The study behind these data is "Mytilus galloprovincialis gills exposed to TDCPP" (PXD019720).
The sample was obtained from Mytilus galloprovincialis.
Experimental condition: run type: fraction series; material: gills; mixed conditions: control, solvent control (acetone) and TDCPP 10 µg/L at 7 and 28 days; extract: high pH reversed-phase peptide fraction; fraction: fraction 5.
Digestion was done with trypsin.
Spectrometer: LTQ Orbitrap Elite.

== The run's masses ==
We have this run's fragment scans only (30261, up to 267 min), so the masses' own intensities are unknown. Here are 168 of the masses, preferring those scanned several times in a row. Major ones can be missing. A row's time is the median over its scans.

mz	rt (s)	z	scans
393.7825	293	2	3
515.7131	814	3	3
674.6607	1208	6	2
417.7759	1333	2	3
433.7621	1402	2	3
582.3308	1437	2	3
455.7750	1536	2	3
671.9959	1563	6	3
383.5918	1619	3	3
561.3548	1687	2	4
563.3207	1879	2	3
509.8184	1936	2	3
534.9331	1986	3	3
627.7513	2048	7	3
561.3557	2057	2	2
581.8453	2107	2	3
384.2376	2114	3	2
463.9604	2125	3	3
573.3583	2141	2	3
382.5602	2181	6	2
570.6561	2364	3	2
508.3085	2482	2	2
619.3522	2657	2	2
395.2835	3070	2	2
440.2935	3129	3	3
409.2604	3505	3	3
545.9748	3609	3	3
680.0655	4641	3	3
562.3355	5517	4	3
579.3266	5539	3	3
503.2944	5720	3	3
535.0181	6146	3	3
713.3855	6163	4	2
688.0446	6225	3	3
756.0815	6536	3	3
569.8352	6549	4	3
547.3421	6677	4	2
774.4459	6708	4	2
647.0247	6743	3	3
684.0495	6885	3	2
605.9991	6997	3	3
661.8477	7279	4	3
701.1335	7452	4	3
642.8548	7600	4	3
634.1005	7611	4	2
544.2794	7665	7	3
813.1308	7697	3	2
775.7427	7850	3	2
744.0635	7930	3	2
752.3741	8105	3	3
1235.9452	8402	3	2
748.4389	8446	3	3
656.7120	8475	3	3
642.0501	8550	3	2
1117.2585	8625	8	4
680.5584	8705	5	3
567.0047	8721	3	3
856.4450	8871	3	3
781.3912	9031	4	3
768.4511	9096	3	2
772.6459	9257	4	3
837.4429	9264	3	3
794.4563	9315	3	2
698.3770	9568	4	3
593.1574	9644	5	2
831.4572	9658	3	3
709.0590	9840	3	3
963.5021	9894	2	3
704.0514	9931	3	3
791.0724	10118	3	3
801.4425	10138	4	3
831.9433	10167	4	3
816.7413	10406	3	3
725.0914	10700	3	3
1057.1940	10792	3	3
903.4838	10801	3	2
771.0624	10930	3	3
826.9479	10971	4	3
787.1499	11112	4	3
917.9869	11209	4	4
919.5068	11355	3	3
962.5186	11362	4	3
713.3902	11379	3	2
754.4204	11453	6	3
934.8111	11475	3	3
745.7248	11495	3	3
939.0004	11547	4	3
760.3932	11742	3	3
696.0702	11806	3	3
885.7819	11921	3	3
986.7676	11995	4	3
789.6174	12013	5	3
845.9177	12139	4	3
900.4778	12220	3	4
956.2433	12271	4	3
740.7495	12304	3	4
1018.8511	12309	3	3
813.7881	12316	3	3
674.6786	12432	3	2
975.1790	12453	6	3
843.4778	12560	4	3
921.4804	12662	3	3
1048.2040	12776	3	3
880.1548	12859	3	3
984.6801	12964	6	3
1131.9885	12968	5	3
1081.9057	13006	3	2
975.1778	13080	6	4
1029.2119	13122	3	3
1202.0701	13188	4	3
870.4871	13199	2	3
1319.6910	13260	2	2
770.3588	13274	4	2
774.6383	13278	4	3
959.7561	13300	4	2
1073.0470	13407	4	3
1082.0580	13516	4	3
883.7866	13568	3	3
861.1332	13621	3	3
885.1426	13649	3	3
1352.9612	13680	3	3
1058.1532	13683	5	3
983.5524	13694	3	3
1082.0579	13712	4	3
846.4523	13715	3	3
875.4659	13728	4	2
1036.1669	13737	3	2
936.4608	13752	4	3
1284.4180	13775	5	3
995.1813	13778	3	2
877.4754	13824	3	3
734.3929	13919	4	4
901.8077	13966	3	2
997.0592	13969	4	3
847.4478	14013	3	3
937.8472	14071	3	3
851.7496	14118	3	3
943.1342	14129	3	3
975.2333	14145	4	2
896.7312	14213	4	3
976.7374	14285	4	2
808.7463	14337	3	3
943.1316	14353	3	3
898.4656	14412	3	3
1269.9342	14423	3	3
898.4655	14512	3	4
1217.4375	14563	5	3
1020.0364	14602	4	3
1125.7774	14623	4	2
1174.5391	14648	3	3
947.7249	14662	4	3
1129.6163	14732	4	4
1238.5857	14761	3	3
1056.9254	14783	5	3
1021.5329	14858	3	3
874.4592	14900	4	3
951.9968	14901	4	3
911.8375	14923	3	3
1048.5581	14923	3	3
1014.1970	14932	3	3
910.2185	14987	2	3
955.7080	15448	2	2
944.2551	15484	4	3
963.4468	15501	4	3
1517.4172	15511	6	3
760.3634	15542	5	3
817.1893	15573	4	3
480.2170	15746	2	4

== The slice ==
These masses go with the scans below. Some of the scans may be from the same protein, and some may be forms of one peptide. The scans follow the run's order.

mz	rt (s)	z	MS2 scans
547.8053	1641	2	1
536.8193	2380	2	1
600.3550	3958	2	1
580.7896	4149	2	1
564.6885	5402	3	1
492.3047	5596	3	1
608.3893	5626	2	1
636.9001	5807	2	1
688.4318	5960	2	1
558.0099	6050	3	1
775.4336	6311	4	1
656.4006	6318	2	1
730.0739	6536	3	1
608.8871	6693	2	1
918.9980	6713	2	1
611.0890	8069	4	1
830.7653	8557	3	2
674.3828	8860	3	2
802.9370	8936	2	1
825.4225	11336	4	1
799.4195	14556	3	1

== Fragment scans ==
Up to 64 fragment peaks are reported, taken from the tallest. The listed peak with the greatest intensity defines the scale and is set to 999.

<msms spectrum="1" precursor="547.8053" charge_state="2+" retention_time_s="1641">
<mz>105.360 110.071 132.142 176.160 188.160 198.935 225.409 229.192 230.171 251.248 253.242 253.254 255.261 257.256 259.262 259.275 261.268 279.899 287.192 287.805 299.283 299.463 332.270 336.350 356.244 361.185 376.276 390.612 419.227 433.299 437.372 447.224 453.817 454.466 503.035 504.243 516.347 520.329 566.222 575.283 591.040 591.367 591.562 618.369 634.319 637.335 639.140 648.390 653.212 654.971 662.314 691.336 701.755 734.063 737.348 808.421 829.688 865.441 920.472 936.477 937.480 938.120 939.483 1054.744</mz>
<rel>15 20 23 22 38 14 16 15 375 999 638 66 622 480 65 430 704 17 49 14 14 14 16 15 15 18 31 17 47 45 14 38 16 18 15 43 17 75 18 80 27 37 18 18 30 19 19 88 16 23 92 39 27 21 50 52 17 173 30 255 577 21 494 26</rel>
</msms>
Interpreted peaks: y1 (376.276), y2 (433.299), y3 (520.329), y4 (591.367), y5 (648.390), y6 (808.421), b1 (287.192), b2 (447.224), b3 (504.243), b4 (575.283), b5 (662.314), a2 (419.227), a5 (634.319), intact tag (230.171)
Candidate: [+229.1629]-GC[+57.0215]GASGK[+229.1629]
Certainty: 90%
From: Dynein axonemal heavy chain 7 (MGAL_10B016039, A0A8B6FCI2)

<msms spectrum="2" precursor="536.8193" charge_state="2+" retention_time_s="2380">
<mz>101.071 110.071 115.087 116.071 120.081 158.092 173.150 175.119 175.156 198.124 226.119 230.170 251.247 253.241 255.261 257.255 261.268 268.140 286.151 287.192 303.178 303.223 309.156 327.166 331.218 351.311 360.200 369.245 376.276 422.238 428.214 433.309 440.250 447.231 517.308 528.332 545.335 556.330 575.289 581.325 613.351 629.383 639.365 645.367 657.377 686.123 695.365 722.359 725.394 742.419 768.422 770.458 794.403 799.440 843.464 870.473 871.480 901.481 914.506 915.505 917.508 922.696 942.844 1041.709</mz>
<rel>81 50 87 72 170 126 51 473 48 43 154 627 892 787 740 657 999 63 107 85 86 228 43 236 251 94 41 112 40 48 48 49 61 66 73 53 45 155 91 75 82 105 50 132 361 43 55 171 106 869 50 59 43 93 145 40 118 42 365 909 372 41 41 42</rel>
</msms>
Interpreted peaks: y1 (175.119), y2 (303.178), y4 (517.308), y5 (645.367), y6 (742.419), b1 (331.218), b3 (556.330), b4 (657.377), b5 (770.458), y1-NH3 (158.092), y2-NH3 (286.151), y6-NH3 (725.394), b4-H2O (639.365), a1 (303.223), a3 (528.332), a4 (629.383), internal PQT-H2O (309.156), internal PQT (327.166), internal PQTI (440.250), immonium Q (101.071), intact tag (230.170)
Candidate: [+229.1629]-TPQTIQR
Certainty: 99%
From: Clathrin heavy chain (MGAL_10B026917, A0A8B6GYC9)

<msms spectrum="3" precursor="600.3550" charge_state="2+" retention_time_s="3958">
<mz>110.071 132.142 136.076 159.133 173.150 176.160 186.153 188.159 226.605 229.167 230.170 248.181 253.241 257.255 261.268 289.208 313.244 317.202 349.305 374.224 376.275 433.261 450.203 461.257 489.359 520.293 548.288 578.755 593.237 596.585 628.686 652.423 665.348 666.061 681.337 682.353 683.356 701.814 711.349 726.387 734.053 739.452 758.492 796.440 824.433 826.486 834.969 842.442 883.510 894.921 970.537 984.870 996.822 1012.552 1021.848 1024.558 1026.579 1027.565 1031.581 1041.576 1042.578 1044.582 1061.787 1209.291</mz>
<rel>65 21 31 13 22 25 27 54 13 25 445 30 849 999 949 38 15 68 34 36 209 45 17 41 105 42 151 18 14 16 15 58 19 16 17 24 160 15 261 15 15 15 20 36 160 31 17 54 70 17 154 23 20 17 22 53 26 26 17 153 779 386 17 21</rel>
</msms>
Interpreted peaks: y1 (376.275), y2 (489.359), y3 (652.423), y4 (739.452), y5 (826.486), y6 (883.510), b1 (317.202), b2 (374.224), b3 (461.257), b4 (548.288), b5 (711.349), b6 (824.433), a1 (289.208), a3 (433.261), a4 (520.293), a5 (683.356), a6 (796.440), immonium Y (136.076), intact tag (230.170)
Candidate: [+229.1629]-SGSSYIK[+229.1629]
Certainty: 99%
From: Ganglioside GM2 activator (MGAL_10B020511, A0A8B6EEW7)

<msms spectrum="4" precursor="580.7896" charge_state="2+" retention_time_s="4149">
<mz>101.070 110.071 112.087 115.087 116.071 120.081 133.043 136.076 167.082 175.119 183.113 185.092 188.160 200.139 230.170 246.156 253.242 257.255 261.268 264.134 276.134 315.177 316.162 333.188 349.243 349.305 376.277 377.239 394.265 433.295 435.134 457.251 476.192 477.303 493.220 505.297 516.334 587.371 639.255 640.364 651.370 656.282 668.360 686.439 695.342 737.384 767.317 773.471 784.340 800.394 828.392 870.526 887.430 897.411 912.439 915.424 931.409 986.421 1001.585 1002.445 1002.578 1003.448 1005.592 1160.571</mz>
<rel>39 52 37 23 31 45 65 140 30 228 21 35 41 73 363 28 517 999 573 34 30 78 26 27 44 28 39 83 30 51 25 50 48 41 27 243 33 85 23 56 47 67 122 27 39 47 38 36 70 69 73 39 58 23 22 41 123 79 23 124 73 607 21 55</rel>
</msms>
Interpreted peaks: y1 (175.119), y2 (246.156), y3 (333.188), y4 (493.220), y5 (656.282), y6 (784.340), b1 (377.239), b2 (505.297), b3 (668.360), b4 (828.392), b5 (915.424), y3-H2O (315.177), y3-NH3 (316.162), y4-NH3 (476.192), y5-NH3 (639.255), y6-NH3 (767.317), b5-H2O (897.411), a1 (349.243), a2 (477.303), a3 (640.364), a4 (800.394), a5 (887.430), prec (1160.571), immonium Q (101.070), immonium R-NH3 (112.087), immonium F (120.081), immonium C(cam) (133.043), immonium Y (136.076), intact tag (230.170)
Candidate: [+229.1629]-FQYC[+57.0215]SAR
Certainty: 99%
From: UPAR/Ly6 domain-containing protein (MGAL_10B074742, A0A8B6CRP3)

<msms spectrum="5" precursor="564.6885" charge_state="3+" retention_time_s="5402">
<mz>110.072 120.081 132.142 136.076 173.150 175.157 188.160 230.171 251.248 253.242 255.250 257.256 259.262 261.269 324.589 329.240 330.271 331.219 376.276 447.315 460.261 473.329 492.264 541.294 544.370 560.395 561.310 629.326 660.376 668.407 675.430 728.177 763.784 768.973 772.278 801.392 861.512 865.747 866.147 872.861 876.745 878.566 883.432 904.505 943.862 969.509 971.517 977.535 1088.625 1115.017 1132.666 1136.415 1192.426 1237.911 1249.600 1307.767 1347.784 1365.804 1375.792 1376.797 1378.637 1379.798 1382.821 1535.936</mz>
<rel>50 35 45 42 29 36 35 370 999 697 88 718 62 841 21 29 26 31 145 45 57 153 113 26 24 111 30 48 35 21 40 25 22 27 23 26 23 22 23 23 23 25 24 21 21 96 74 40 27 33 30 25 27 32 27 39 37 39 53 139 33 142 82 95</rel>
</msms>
Interpreted peaks: y1 (376.276), y2 (447.315), y3 (560.395), y4 (675.430), b1 (331.219), b2 (460.261), b3 (561.310), b4 (660.376), b6 (1132.666), intact tag (230.171)
Candidate: [+229.1629]-TETVK[+229.1629]DLAK[+229.1629]
Certainty: 90%
From: Dynein axonemal heavy chain 7 (MGAL_10B016039, A0A8B6FCI2)

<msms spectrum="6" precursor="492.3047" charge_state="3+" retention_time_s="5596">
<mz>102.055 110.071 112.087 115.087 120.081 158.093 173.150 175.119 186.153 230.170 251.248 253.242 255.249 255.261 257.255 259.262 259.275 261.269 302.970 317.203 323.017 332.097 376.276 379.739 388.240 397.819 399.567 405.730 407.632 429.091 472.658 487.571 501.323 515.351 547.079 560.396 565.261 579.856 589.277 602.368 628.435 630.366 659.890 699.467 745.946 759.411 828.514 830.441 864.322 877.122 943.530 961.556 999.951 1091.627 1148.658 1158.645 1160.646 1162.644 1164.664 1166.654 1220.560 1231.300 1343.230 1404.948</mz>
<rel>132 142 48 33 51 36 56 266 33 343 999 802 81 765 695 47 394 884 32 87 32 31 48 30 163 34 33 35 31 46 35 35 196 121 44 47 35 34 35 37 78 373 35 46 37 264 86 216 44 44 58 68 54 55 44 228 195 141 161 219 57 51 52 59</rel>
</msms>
Interpreted peaks: y1 (175.119), y8²⁺ (579.856), b1 (317.203), b2 (388.240), b3 (501.323), b4 (630.366), b5 (759.411), b6 (830.441), b7 (943.530), y1-NH3 (158.093), y2-NH3 (515.351), y3-NH3 (628.435), y4-NH3 (699.467), y5-NH3 (828.514), a4 (602.368), immonium E (102.055), immonium R-NH3 (112.087), intact tag (230.170)
Candidate: [+229.1629]-SALEEALK[+229.1629]R
Certainty: 99%
From: EF-hand domain-containing protein (MGAL_10B057750, A0A8B6FD99)

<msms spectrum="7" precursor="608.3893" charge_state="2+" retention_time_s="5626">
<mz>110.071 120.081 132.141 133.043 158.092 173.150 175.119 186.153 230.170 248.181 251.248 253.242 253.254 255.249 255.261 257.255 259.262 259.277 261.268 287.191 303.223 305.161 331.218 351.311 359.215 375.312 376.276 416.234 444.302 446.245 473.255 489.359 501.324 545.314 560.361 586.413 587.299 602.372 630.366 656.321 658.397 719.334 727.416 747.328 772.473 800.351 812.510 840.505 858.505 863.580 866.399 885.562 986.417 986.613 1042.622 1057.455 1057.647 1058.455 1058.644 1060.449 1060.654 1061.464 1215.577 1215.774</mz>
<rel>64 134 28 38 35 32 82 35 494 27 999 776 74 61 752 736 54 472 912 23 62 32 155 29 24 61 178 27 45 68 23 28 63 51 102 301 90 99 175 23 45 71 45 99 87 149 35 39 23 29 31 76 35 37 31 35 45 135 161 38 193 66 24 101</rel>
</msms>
Interpreted peaks: y1 (376.276), y2 (489.359), y3 (586.413), y5 (772.473), y6 (885.562), b1 (331.218), b2 (444.302), b3 (501.324), b4 (630.366), b5 (727.416), b6 (840.505), a1 (303.223), a4 (602.372), a6 (812.510), prec (1215.774), intact tag (230.170)
Candidate: [+229.1629]-TLGEPIK[+229.1629]
Certainty: 75%
From: Dynein axonemal heavy chain 7 (MGAL_10B016039, A0A8B6FCI2), if the peptide is right
Apparently also in the isolation window: [+229.1629]-ADGNC[+57.0215]FFR, 2+, precursor 608.29. Ions: y1 (175.119), b2 (416.234), b3 (473.255), b4 (587.299), b5 (747.328), y6 (800.351)

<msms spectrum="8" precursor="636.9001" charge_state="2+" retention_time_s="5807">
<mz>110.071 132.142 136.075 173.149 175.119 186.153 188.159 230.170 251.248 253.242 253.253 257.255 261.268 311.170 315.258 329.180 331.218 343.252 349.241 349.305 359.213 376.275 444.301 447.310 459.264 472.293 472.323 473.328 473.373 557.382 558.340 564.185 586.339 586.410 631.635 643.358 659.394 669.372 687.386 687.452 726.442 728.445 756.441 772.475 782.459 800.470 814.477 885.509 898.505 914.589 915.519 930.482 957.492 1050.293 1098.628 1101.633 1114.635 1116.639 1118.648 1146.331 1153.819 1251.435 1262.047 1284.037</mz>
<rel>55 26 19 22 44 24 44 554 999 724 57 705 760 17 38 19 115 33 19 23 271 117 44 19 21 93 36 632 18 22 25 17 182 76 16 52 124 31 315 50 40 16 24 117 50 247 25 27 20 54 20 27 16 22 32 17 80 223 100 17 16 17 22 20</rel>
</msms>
Interpreted peaks: y1 (376.275), y2 (473.328), y3 (586.410), y6 (914.589), b1 (359.213), b2 (472.293), b3 (586.339), b4 (687.386), b5 (800.470), b4-H2O (669.372), b5-H2O (782.459), a1 (331.218), a2 (444.301), a3 (558.340), a4 (659.394), a5 (772.475), internal LNT-H2O (311.170), internal LNT (329.180), intact tag (230.170)
Candidate: [+229.1629]-ELNTLPK[+229.1629]
Certainty: 85%
From: Ornithine aminotransferase (MGAL_10B065576, A0A8B6GMH2)

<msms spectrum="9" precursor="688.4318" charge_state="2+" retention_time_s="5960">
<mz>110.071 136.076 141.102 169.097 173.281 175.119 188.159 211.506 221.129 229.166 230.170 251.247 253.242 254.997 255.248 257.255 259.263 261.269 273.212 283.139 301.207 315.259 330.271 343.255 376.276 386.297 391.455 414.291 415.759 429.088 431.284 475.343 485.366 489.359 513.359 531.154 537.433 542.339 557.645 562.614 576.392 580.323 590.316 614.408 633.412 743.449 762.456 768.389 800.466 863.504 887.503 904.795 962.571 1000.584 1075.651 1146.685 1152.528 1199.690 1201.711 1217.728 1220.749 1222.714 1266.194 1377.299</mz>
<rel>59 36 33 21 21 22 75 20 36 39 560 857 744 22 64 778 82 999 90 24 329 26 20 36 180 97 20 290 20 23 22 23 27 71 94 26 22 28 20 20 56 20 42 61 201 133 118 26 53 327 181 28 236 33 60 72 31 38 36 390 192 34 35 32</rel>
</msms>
Interpreted peaks: y1 (376.276), y2 (489.359), y3 (576.392), y4 (633.412), y5 (762.456), y6 (863.504), y7 (962.571), y8 (1075.651), b1 (301.207), b2 (414.291), b3 (513.359), b4 (614.408), b5 (743.449), b6 (800.466), b7 (887.503), b8 (1000.584), a1 (273.212), a2 (386.297), a3 (485.366), intact tag (230.170)
Candidate: [+229.1629]-AIVTEGSIK[+229.1629]
Certainty: 99%
From: Nuclear pore complex protein Nup85 (MGAL_10B089813, A0A8B6DGN4)

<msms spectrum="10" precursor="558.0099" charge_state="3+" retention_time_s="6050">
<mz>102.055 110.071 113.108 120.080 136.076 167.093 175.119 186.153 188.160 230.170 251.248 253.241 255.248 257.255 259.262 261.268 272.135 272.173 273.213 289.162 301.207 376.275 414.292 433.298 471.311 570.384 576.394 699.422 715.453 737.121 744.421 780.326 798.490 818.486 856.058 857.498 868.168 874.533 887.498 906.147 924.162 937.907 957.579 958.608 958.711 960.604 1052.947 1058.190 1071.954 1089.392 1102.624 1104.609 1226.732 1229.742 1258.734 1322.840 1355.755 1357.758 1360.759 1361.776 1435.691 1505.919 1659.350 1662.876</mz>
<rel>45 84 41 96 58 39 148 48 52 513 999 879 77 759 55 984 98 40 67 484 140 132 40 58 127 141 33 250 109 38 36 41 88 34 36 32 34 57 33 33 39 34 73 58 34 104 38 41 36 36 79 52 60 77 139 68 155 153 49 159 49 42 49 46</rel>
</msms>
Interpreted peaks: y1 (175.119), y2 (289.162), y5 (874.533), y7 (1102.624), y9 (1258.734), b1 (301.207), b2 (414.292), b3 (471.311), b4 (570.384), b5 (699.422), b6 (798.490), y2-NH3 (272.135), y4-NH3 (744.421), y5-NH3 (857.498), a1 (273.213), immonium E (102.055), intact tag (230.170)
Candidate: [+229.1629]-AIGVEVIK[+229.1629]N[+0.9840]NR
Certainty: 99%
From: Choline dehydrogenase (MGAL_10B064129, A0A8B6G127)

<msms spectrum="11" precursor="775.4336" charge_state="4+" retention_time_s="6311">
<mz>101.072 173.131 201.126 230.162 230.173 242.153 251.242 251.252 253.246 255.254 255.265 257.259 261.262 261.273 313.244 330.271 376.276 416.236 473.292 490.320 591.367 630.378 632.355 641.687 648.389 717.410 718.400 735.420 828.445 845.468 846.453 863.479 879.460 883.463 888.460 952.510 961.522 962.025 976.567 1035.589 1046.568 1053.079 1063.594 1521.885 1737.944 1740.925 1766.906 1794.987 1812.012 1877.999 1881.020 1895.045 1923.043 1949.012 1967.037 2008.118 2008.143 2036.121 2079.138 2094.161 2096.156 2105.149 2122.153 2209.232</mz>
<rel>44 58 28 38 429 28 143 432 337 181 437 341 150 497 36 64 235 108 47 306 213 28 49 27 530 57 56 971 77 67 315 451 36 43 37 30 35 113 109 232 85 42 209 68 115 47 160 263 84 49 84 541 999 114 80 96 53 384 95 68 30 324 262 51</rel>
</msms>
Interpreted peaks: y1 (376.276), y2 (490.320), y3 (591.367), y4 (648.389), y5 (735.420), y6 (863.479), y7 (976.567), y8 (1063.594), b2 (416.236), b5 (1035.589), b7 (1521.885), b10 (1794.987), b11 (1923.043), b11²⁺ (962.025), b11³⁺ (641.687), b12 (2036.121), y2-NH3 (473.292), y4-H2O (630.378), y5-H2O (717.410), y5-NH3 (718.400), y6-H2O (845.468), y6-NH3 (846.453), y8-NH3 (1046.568), b13-H2O (2105.149), b13-H2O²⁺ (1053.079), a11 (1895.045), a12 (2008.143), immonium Q (101.072)
Candidate: [+229.1629]-ADK[+229.1629]FDK[+229.1629]ESEGQISLQSGTNK[+229.1629]
Certainty: 99%
From: Transgelin (MGAL_10B011673, A0A8B6E9J1)

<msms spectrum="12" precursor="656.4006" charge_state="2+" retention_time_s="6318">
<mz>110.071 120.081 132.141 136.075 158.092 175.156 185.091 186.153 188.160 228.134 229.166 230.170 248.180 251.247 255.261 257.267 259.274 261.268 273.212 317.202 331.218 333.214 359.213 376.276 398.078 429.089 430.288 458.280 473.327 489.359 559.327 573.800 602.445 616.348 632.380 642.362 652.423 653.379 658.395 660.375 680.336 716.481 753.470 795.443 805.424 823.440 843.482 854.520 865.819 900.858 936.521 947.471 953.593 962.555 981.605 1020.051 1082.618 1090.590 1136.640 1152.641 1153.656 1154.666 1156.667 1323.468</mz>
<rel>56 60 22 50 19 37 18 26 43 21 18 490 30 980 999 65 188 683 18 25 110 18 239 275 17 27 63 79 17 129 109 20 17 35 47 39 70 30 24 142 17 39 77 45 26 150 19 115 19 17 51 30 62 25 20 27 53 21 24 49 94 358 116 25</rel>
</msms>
Interpreted peaks: y1 (376.276), y2 (489.359), y3 (652.423), y4 (753.470), y5 (854.520), y6 (953.593), b1 (359.213), b2 (458.280), b3 (559.327), b4 (660.375), b5 (823.440), b6 (936.521), b4-H2O (642.362), b5-H2O (805.424), a1 (331.218), a2 (430.288), a4 (632.380), a5 (795.443), immonium Y (136.075), intact tag (230.170)
Candidate: [+229.1629]-EVTTYLK[+229.1629]
Certainty: 99%
From: OTU domain-containing protein (MGAL_10B038382, A0A8B6DLX0)

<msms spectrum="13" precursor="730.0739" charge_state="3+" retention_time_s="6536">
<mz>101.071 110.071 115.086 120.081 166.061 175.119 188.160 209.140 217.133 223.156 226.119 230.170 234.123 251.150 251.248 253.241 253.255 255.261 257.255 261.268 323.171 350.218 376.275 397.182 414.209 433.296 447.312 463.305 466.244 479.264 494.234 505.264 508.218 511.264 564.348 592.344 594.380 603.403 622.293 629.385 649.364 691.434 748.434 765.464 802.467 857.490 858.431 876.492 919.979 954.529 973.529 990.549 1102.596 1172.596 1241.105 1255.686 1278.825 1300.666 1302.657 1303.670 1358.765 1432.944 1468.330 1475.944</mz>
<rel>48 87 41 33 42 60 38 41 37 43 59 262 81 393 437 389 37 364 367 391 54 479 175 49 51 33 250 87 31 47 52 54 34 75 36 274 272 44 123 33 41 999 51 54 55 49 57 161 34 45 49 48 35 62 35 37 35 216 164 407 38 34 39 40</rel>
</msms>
Interpreted peaks: y1 (376.275), y2 (447.312), y3 (594.380), y4 (691.434), y7 (990.549), b2 (251.150), b3 (350.218), b4 (463.305), b5 (592.344), b7 (748.434), b8 (876.492), b12 (1255.686), y5-NH3 (802.467), a2 (223.156), a5 (564.348), internal QP (226.119), internal QPP (323.171), internal PQGN (397.182), internal HVIE (479.264), internal PPQGN (494.234), internal PPQGNQ (622.293), immonium Q (101.071), immonium H (110.071), immonium F (120.081), intact tag (230.170)
Candidate: LHVIEVGQPPQGNQPFAK[+229.1629]
Certainty: 99%
From: Clathrin heavy chain (MGAL_10B026917, A0A8B6GYC9)

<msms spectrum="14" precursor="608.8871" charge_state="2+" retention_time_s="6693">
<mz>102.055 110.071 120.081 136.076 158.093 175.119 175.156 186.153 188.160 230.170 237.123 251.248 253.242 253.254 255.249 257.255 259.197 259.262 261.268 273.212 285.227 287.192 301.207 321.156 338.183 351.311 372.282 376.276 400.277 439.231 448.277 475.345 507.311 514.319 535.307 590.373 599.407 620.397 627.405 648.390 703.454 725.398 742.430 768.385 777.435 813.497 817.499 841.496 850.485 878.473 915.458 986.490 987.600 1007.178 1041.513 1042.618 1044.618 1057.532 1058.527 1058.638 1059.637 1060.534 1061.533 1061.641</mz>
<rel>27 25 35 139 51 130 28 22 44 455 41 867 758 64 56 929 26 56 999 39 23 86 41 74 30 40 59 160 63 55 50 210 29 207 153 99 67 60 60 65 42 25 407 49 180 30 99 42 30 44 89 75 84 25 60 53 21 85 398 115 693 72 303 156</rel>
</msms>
Interpreted peaks: y1 (376.276), y2 (475.345), y3 (590.373), y4 (703.454), y5 (817.499), b1 (287.192), b2 (400.277), b3 (514.319), b4 (627.405), b5 (742.430), b6 (841.496), b5-NH3 (725.398), a1 (259.197), a2 (372.282), a4 (599.407), intact tag (230.170)
Candidate: [+229.1629]-GLNIDVK[+229.1629]
Certainty: 99%
From: DUF4773 domain-containing protein (MGAL_10B088276, A0A8B6BMP2)

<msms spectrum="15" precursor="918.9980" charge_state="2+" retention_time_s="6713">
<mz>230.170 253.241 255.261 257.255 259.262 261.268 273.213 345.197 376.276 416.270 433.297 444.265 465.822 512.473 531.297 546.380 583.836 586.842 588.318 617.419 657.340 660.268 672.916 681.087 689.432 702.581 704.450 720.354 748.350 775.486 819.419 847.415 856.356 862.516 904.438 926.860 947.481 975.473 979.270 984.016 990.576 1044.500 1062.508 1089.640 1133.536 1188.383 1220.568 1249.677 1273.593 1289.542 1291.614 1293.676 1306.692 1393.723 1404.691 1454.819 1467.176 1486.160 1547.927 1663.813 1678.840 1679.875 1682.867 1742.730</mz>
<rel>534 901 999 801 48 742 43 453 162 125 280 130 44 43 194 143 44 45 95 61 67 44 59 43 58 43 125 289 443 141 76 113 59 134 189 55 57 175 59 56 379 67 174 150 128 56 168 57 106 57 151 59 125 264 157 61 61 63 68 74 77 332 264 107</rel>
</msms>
Interpreted peaks: y1 (376.276), y2 (433.297), y3 (546.380), y4 (617.419), y5 (704.450), y6 (775.486), y7 (862.516), y9 (990.576), y10 (1089.640), y11 (1249.677), y12 (1306.692), y13 (1393.723), b1 (345.197), b2 (444.265), b3 (531.297), b4 (588.318), b5 (748.350), b6 (847.415), b7 (904.438), b8 (975.473), b9 (1062.508), b10 (1133.536), b11 (1220.568), b12 (1291.614), b13 (1404.691), b9-H2O (1044.500), b12-H2O (1273.593), a2 (416.270), a5 (720.354), a6 (819.419), a8 (947.481), intact tag (230.170)
Candidate: [+229.1629]-DVSGC[+57.0215]VGASASALGK[+229.1629]
Certainty: 99%
From: DUF4773 domain-containing protein (MGAL_10B088276, A0A8B6BMP2)

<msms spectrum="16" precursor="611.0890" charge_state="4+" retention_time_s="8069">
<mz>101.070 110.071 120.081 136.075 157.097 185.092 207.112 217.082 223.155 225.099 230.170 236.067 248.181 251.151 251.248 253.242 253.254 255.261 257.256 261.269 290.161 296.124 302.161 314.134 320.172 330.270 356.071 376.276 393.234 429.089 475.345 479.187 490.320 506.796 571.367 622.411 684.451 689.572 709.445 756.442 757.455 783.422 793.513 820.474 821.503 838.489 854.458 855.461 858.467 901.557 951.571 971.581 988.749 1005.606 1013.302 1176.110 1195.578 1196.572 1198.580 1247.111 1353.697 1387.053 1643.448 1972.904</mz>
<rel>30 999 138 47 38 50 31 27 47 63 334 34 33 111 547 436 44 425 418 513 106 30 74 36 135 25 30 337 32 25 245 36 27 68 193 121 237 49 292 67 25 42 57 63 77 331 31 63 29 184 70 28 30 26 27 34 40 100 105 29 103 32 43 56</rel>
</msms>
Interpreted peaks: y1 (376.276), y2 (475.345), y3 (622.411), y4 (709.445), y5 (838.489), y6 (951.571), b1 (393.234), b4²⁺ (506.796), y5-H2O (820.474), internal PEDH (479.187), immonium H (110.071), immonium F (120.081), immonium Y (136.075), intact tag (230.170)
Candidate: [+229.1629]-YFK[+229.1629]DPEDHLESFVK[+229.1629]
Certainty: 99%
From: Dynein axonemal heavy chain 7 (MGAL_10B016039, A0A8B6FCI2)

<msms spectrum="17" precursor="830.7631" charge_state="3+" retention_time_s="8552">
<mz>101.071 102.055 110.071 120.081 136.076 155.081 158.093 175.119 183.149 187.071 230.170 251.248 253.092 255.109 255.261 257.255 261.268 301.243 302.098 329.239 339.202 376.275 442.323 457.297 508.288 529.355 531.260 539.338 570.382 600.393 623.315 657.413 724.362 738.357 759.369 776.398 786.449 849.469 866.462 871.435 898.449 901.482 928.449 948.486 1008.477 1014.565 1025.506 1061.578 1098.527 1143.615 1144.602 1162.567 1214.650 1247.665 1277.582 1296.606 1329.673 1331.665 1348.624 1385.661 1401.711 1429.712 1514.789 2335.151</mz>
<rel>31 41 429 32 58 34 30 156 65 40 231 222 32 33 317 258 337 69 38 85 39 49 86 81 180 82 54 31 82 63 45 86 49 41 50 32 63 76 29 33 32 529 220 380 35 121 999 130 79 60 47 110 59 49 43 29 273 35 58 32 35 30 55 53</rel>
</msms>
Interpreted peaks: y1 (175.119), y6 (738.357), y8 (948.486), y9 (1061.578), y11 (1247.665), y15²⁺ (866.462), b3 (531.260), b5 (759.369), b11 (1429.712), y1-NH3 (158.093), y10-NH3 (1143.615), b6-NH3 (898.449), b8-NH3 (1098.527), a11 (1401.711), immonium Q (101.071), immonium E (102.055), immonium Y (136.076), intact tag (230.170)
Candidate: [+229.1629]-ADDLDREAQSVIPLQYGTNR
Certainty: 90%
From: Transgelin (MGAL_10B011673, A0A8B6E9J1)

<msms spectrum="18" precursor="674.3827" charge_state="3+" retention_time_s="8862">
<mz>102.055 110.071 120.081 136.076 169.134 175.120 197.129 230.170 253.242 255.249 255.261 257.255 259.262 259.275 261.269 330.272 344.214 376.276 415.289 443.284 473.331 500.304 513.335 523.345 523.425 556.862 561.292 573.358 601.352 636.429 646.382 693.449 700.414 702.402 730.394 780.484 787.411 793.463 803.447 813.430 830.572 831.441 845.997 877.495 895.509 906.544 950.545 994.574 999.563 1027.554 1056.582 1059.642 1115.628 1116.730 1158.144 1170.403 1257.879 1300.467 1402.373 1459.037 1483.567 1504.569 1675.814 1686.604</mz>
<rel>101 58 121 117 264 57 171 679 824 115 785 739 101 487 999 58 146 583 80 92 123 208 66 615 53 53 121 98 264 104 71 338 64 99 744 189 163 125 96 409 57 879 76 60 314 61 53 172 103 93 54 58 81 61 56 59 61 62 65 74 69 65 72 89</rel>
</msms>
Interpreted peaks: y1 (376.276), y2 (523.345), y3 (636.429), y4 (693.449), y5 (780.484), y6 (895.509), y7 (994.574), y10²⁺ (646.382), b1 (344.214), b2 (443.284), b3 (500.304), b4 (601.352), b5 (730.394), b6 (831.441), b8 (1027.554), y6-H2O (877.495), b6-H2O (813.430), a2 (415.289), a4 (573.358), a5 (702.402), a6 (803.447), a8 (999.563), internal PV-CO (169.134), internal PV (197.129), immonium E (102.055), immonium F (120.081), intact tag (230.170)
Candidate: [+229.1629]-NVGTETPVVDSGLFK[+229.1629]
Certainty: 99%
From: Tetraspanin (MGAL_10B002693, A0A8B6F9W7)

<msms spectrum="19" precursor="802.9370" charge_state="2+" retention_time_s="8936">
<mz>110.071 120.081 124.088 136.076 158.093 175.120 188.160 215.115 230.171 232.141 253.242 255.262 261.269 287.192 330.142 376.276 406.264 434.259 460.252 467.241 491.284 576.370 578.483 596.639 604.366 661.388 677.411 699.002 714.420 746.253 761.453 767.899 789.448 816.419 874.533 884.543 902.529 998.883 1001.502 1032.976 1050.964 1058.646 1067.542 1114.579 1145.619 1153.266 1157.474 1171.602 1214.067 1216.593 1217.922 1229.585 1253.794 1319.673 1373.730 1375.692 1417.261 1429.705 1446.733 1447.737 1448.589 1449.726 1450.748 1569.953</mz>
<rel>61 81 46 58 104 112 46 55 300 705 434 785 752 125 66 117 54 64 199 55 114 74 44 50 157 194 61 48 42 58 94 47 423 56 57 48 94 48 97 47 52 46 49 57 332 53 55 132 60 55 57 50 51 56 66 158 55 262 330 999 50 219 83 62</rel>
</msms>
Interpreted peaks: y1 (175.120), y2 (232.141), y4 (460.252), y7 (816.419), y9 (1001.502), y10 (1114.579), y11 (1171.602), b1 (287.192), b2 (434.259), b3 (491.284), b4 (604.366), b5 (661.388), b6 (789.448), b7 (902.529), b9 (1145.619), b11 (1373.730), y1-NH3 (158.093), y2-NH3 (215.115), y3-NH3 (330.142), a2 (406.264), a4 (576.370), a6 (761.453), a7 (874.533), immonium F (120.081), intact tag (230.171)
Candidate: [+229.1629]-GFGLGQIQDIDGR
Certainty: 99%
From: UPAR/Ly6 domain-containing protein (MGAL_10B074742, A0A8B6CRP3)

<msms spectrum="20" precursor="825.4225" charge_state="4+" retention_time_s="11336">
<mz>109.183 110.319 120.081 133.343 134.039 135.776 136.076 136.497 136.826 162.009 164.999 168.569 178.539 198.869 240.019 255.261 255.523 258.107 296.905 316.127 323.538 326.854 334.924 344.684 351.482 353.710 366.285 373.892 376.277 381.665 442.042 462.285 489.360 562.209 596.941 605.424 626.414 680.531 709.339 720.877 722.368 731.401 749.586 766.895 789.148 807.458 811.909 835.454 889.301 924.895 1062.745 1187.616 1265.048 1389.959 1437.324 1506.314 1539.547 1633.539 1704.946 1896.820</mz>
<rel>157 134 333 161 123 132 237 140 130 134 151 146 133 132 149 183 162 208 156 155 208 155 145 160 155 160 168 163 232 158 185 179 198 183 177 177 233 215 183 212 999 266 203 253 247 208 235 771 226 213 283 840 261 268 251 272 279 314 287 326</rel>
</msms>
Interpreted peaks: y1 (376.277), y2 (489.360), y3 (626.414), y8 (1187.616), b4 (722.368), b5 (835.454), a5 (807.458), internal DAA (258.107), immonium F (120.081), immonium Y (136.076)
Candidate: [+229.1629]-NTYNLPATDFEVDAAFLPEGDYHIK[+229.1629]
Certainty: 90%
From: Ganglioside GM2 activator (MGAL_10B020511, A0A8B6EEW7)

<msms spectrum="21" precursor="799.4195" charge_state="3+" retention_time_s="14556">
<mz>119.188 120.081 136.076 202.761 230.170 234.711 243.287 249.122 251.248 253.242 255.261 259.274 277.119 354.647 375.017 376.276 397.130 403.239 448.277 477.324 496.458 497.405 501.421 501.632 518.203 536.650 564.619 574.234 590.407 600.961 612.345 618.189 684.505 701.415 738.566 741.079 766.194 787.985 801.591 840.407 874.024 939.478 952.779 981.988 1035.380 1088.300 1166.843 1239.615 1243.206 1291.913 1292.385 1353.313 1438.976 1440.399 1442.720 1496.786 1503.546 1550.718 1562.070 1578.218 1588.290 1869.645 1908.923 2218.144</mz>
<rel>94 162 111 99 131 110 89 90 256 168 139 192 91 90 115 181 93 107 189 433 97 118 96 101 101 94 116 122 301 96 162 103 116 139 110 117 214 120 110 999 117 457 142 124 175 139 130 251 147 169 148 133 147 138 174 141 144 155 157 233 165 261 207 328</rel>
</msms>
Interpreted peaks: y1 (376.276), y2 (477.324), y3 (590.407), b2 (448.277), b5 (840.407), b6 (939.478), immonium F (120.081), immonium Y (136.076), intact tag (230.170)
Candidate: [+229.1629]-AFYNDVLGEFEEYITK[+229.1629]
Certainty: 90%
From: Ornithine aminotransferase (MGAL_10B065576, A0A8B6GMH2)

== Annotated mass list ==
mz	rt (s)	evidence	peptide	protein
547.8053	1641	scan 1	[+229.1629]-GC[+57.0215]GASGK[+229.1629]	Dynein axonemal heavy chain 7 (A0A8B6FCI2)
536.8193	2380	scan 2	[+229.1629]-TPQTIQR	Clathrin heavy chain (A0A8B6GYC9)
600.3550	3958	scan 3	[+229.1629]-SGSSYIK[+229.1629]	Ganglioside GM2 activator (A0A8B6EEW7)
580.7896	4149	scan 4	[+229.1629]-FQYC[+57.0215]SAR	UPAR/Ly6 domain-containing protein (A0A8B6CRP3)
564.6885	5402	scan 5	[+229.1629]-TETVK[+229.1629]DLAK[+229.1629]	Dynein axonemal heavy chain 7 (A0A8B6FCI2)
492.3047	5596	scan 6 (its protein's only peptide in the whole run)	[+229.1629]-SALEEALK[+229.1629]R	EF-hand domain-containing protein (A0A8B6FD99) (rests on one peptide)
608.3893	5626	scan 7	[+229.1629]-TLGEPIK[+229.1629] (uncertain)	Dynein axonemal heavy chain 7 (A0A8B6FCI2), if the peptide is right
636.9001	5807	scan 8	[+229.1629]-ELNTLPK[+229.1629]	Ornithine aminotransferase (A0A8B6GMH2)
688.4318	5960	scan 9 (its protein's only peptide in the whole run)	[+229.1629]-AIVTEGSIK[+229.1629]	Nuclear pore complex protein Nup85 (A0A8B6DGN4) (rests on one peptide)
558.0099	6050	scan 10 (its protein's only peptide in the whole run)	[+229.1629]-AIGVEVIK[+229.1629]N[+0.9840]NR	Choline dehydrogenase (A0A8B6G127) (rests on one peptide)
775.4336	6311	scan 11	[+229.1629]-ADK[+229.1629]FDK[+229.1629]ESEGQISLQSGTNK[+229.1629]	Transgelin (A0A8B6E9J1)
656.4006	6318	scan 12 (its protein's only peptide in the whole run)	[+229.1629]-EVTTYLK[+229.1629]	OTU domain-containing protein (A0A8B6DLX0) (rests on one peptide)
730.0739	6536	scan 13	LHVIEVGQPPQGNQPFAK[+229.1629]	Clathrin heavy chain (A0A8B6GYC9)
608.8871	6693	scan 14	[+229.1629]-GLNIDVK[+229.1629]	DUF4773 domain-containing protein (A0A8B6BMP2)
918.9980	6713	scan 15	[+229.1629]-DVSGC[+57.0215]VGASASALGK[+229.1629]	DUF4773 domain-containing protein (A0A8B6BMP2)
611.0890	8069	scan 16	[+229.1629]-YFK[+229.1629]DPEDHLESFVK[+229.1629]	Dynein axonemal heavy chain 7 (A0A8B6FCI2)
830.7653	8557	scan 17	[+229.1629]-ADDLDREAQSVIPLQYGTNR	Transgelin (A0A8B6E9J1)
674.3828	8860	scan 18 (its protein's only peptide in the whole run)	[+229.1629]-NVGTETPVVDSGLFK[+229.1629]	Tetraspanin (A0A8B6F9W7) (rests on one peptide)
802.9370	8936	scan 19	[+229.1629]-GFGLGQIQDIDGR	UPAR/Ly6 domain-containing protein (A0A8B6CRP3)
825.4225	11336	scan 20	[+229.1629]-NTYNLPATDFEVDAAFLPEGDYHIK[+229.1629]	Ganglioside GM2 activator (A0A8B6EEW7)
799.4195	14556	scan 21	[+229.1629]-AFYNDVLGEFEEYITK[+229.1629]	Ornithine aminotransferase (A0A8B6GMH2)

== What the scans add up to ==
- Scans 1, 5 and 16: 3 peptides of Dynein axonemal heavy chain 7 (MGAL_10B016039, A0A8B6FCI2). These scans cover residues 430-443, 1322-1330 and 2368-2374 of its 4006 residues. Scan 7 may belong here too.
- Scans 2 and 13: 2 peptides of Clathrin heavy chain (MGAL_10B026917, A0A8B6GYC9). These scans cover residues 234-251 and 400-406 of its 1681 residues.
- Scans 3 and 20: 2 peptides of Ganglioside GM2 activator (MGAL_10B020511, A0A8B6EEW7). These scans cover residues 139-145 and 187-211 of its 232 residues.
- Scans 4 and 19: 2 peptides of UPAR/Ly6 domain-containing protein (MGAL_10B074742, A0A8B6CRP3). These scans cover residues 240-246 and 281-293 of its 324 residues.
- Scans 8 and 21: 2 peptides of Ornithine aminotransferase (MGAL_10B065576, A0A8B6GMH2). These scans cover residues 108-123 and 353-359 of its 432 residues.
- Scans 11 and 17: 2 peptides of Transgelin (MGAL_10B011673, A0A8B6E9J1). These scans cover residues 324-343 and 463-482 of its 614 residues.
- Scans 14 and 15: 2 peptides of DUF4773 domain-containing protein (MGAL_10B088276, A0A8B6BMP2). These scans cover residues 428-434 and 482-496 of its 529 residues.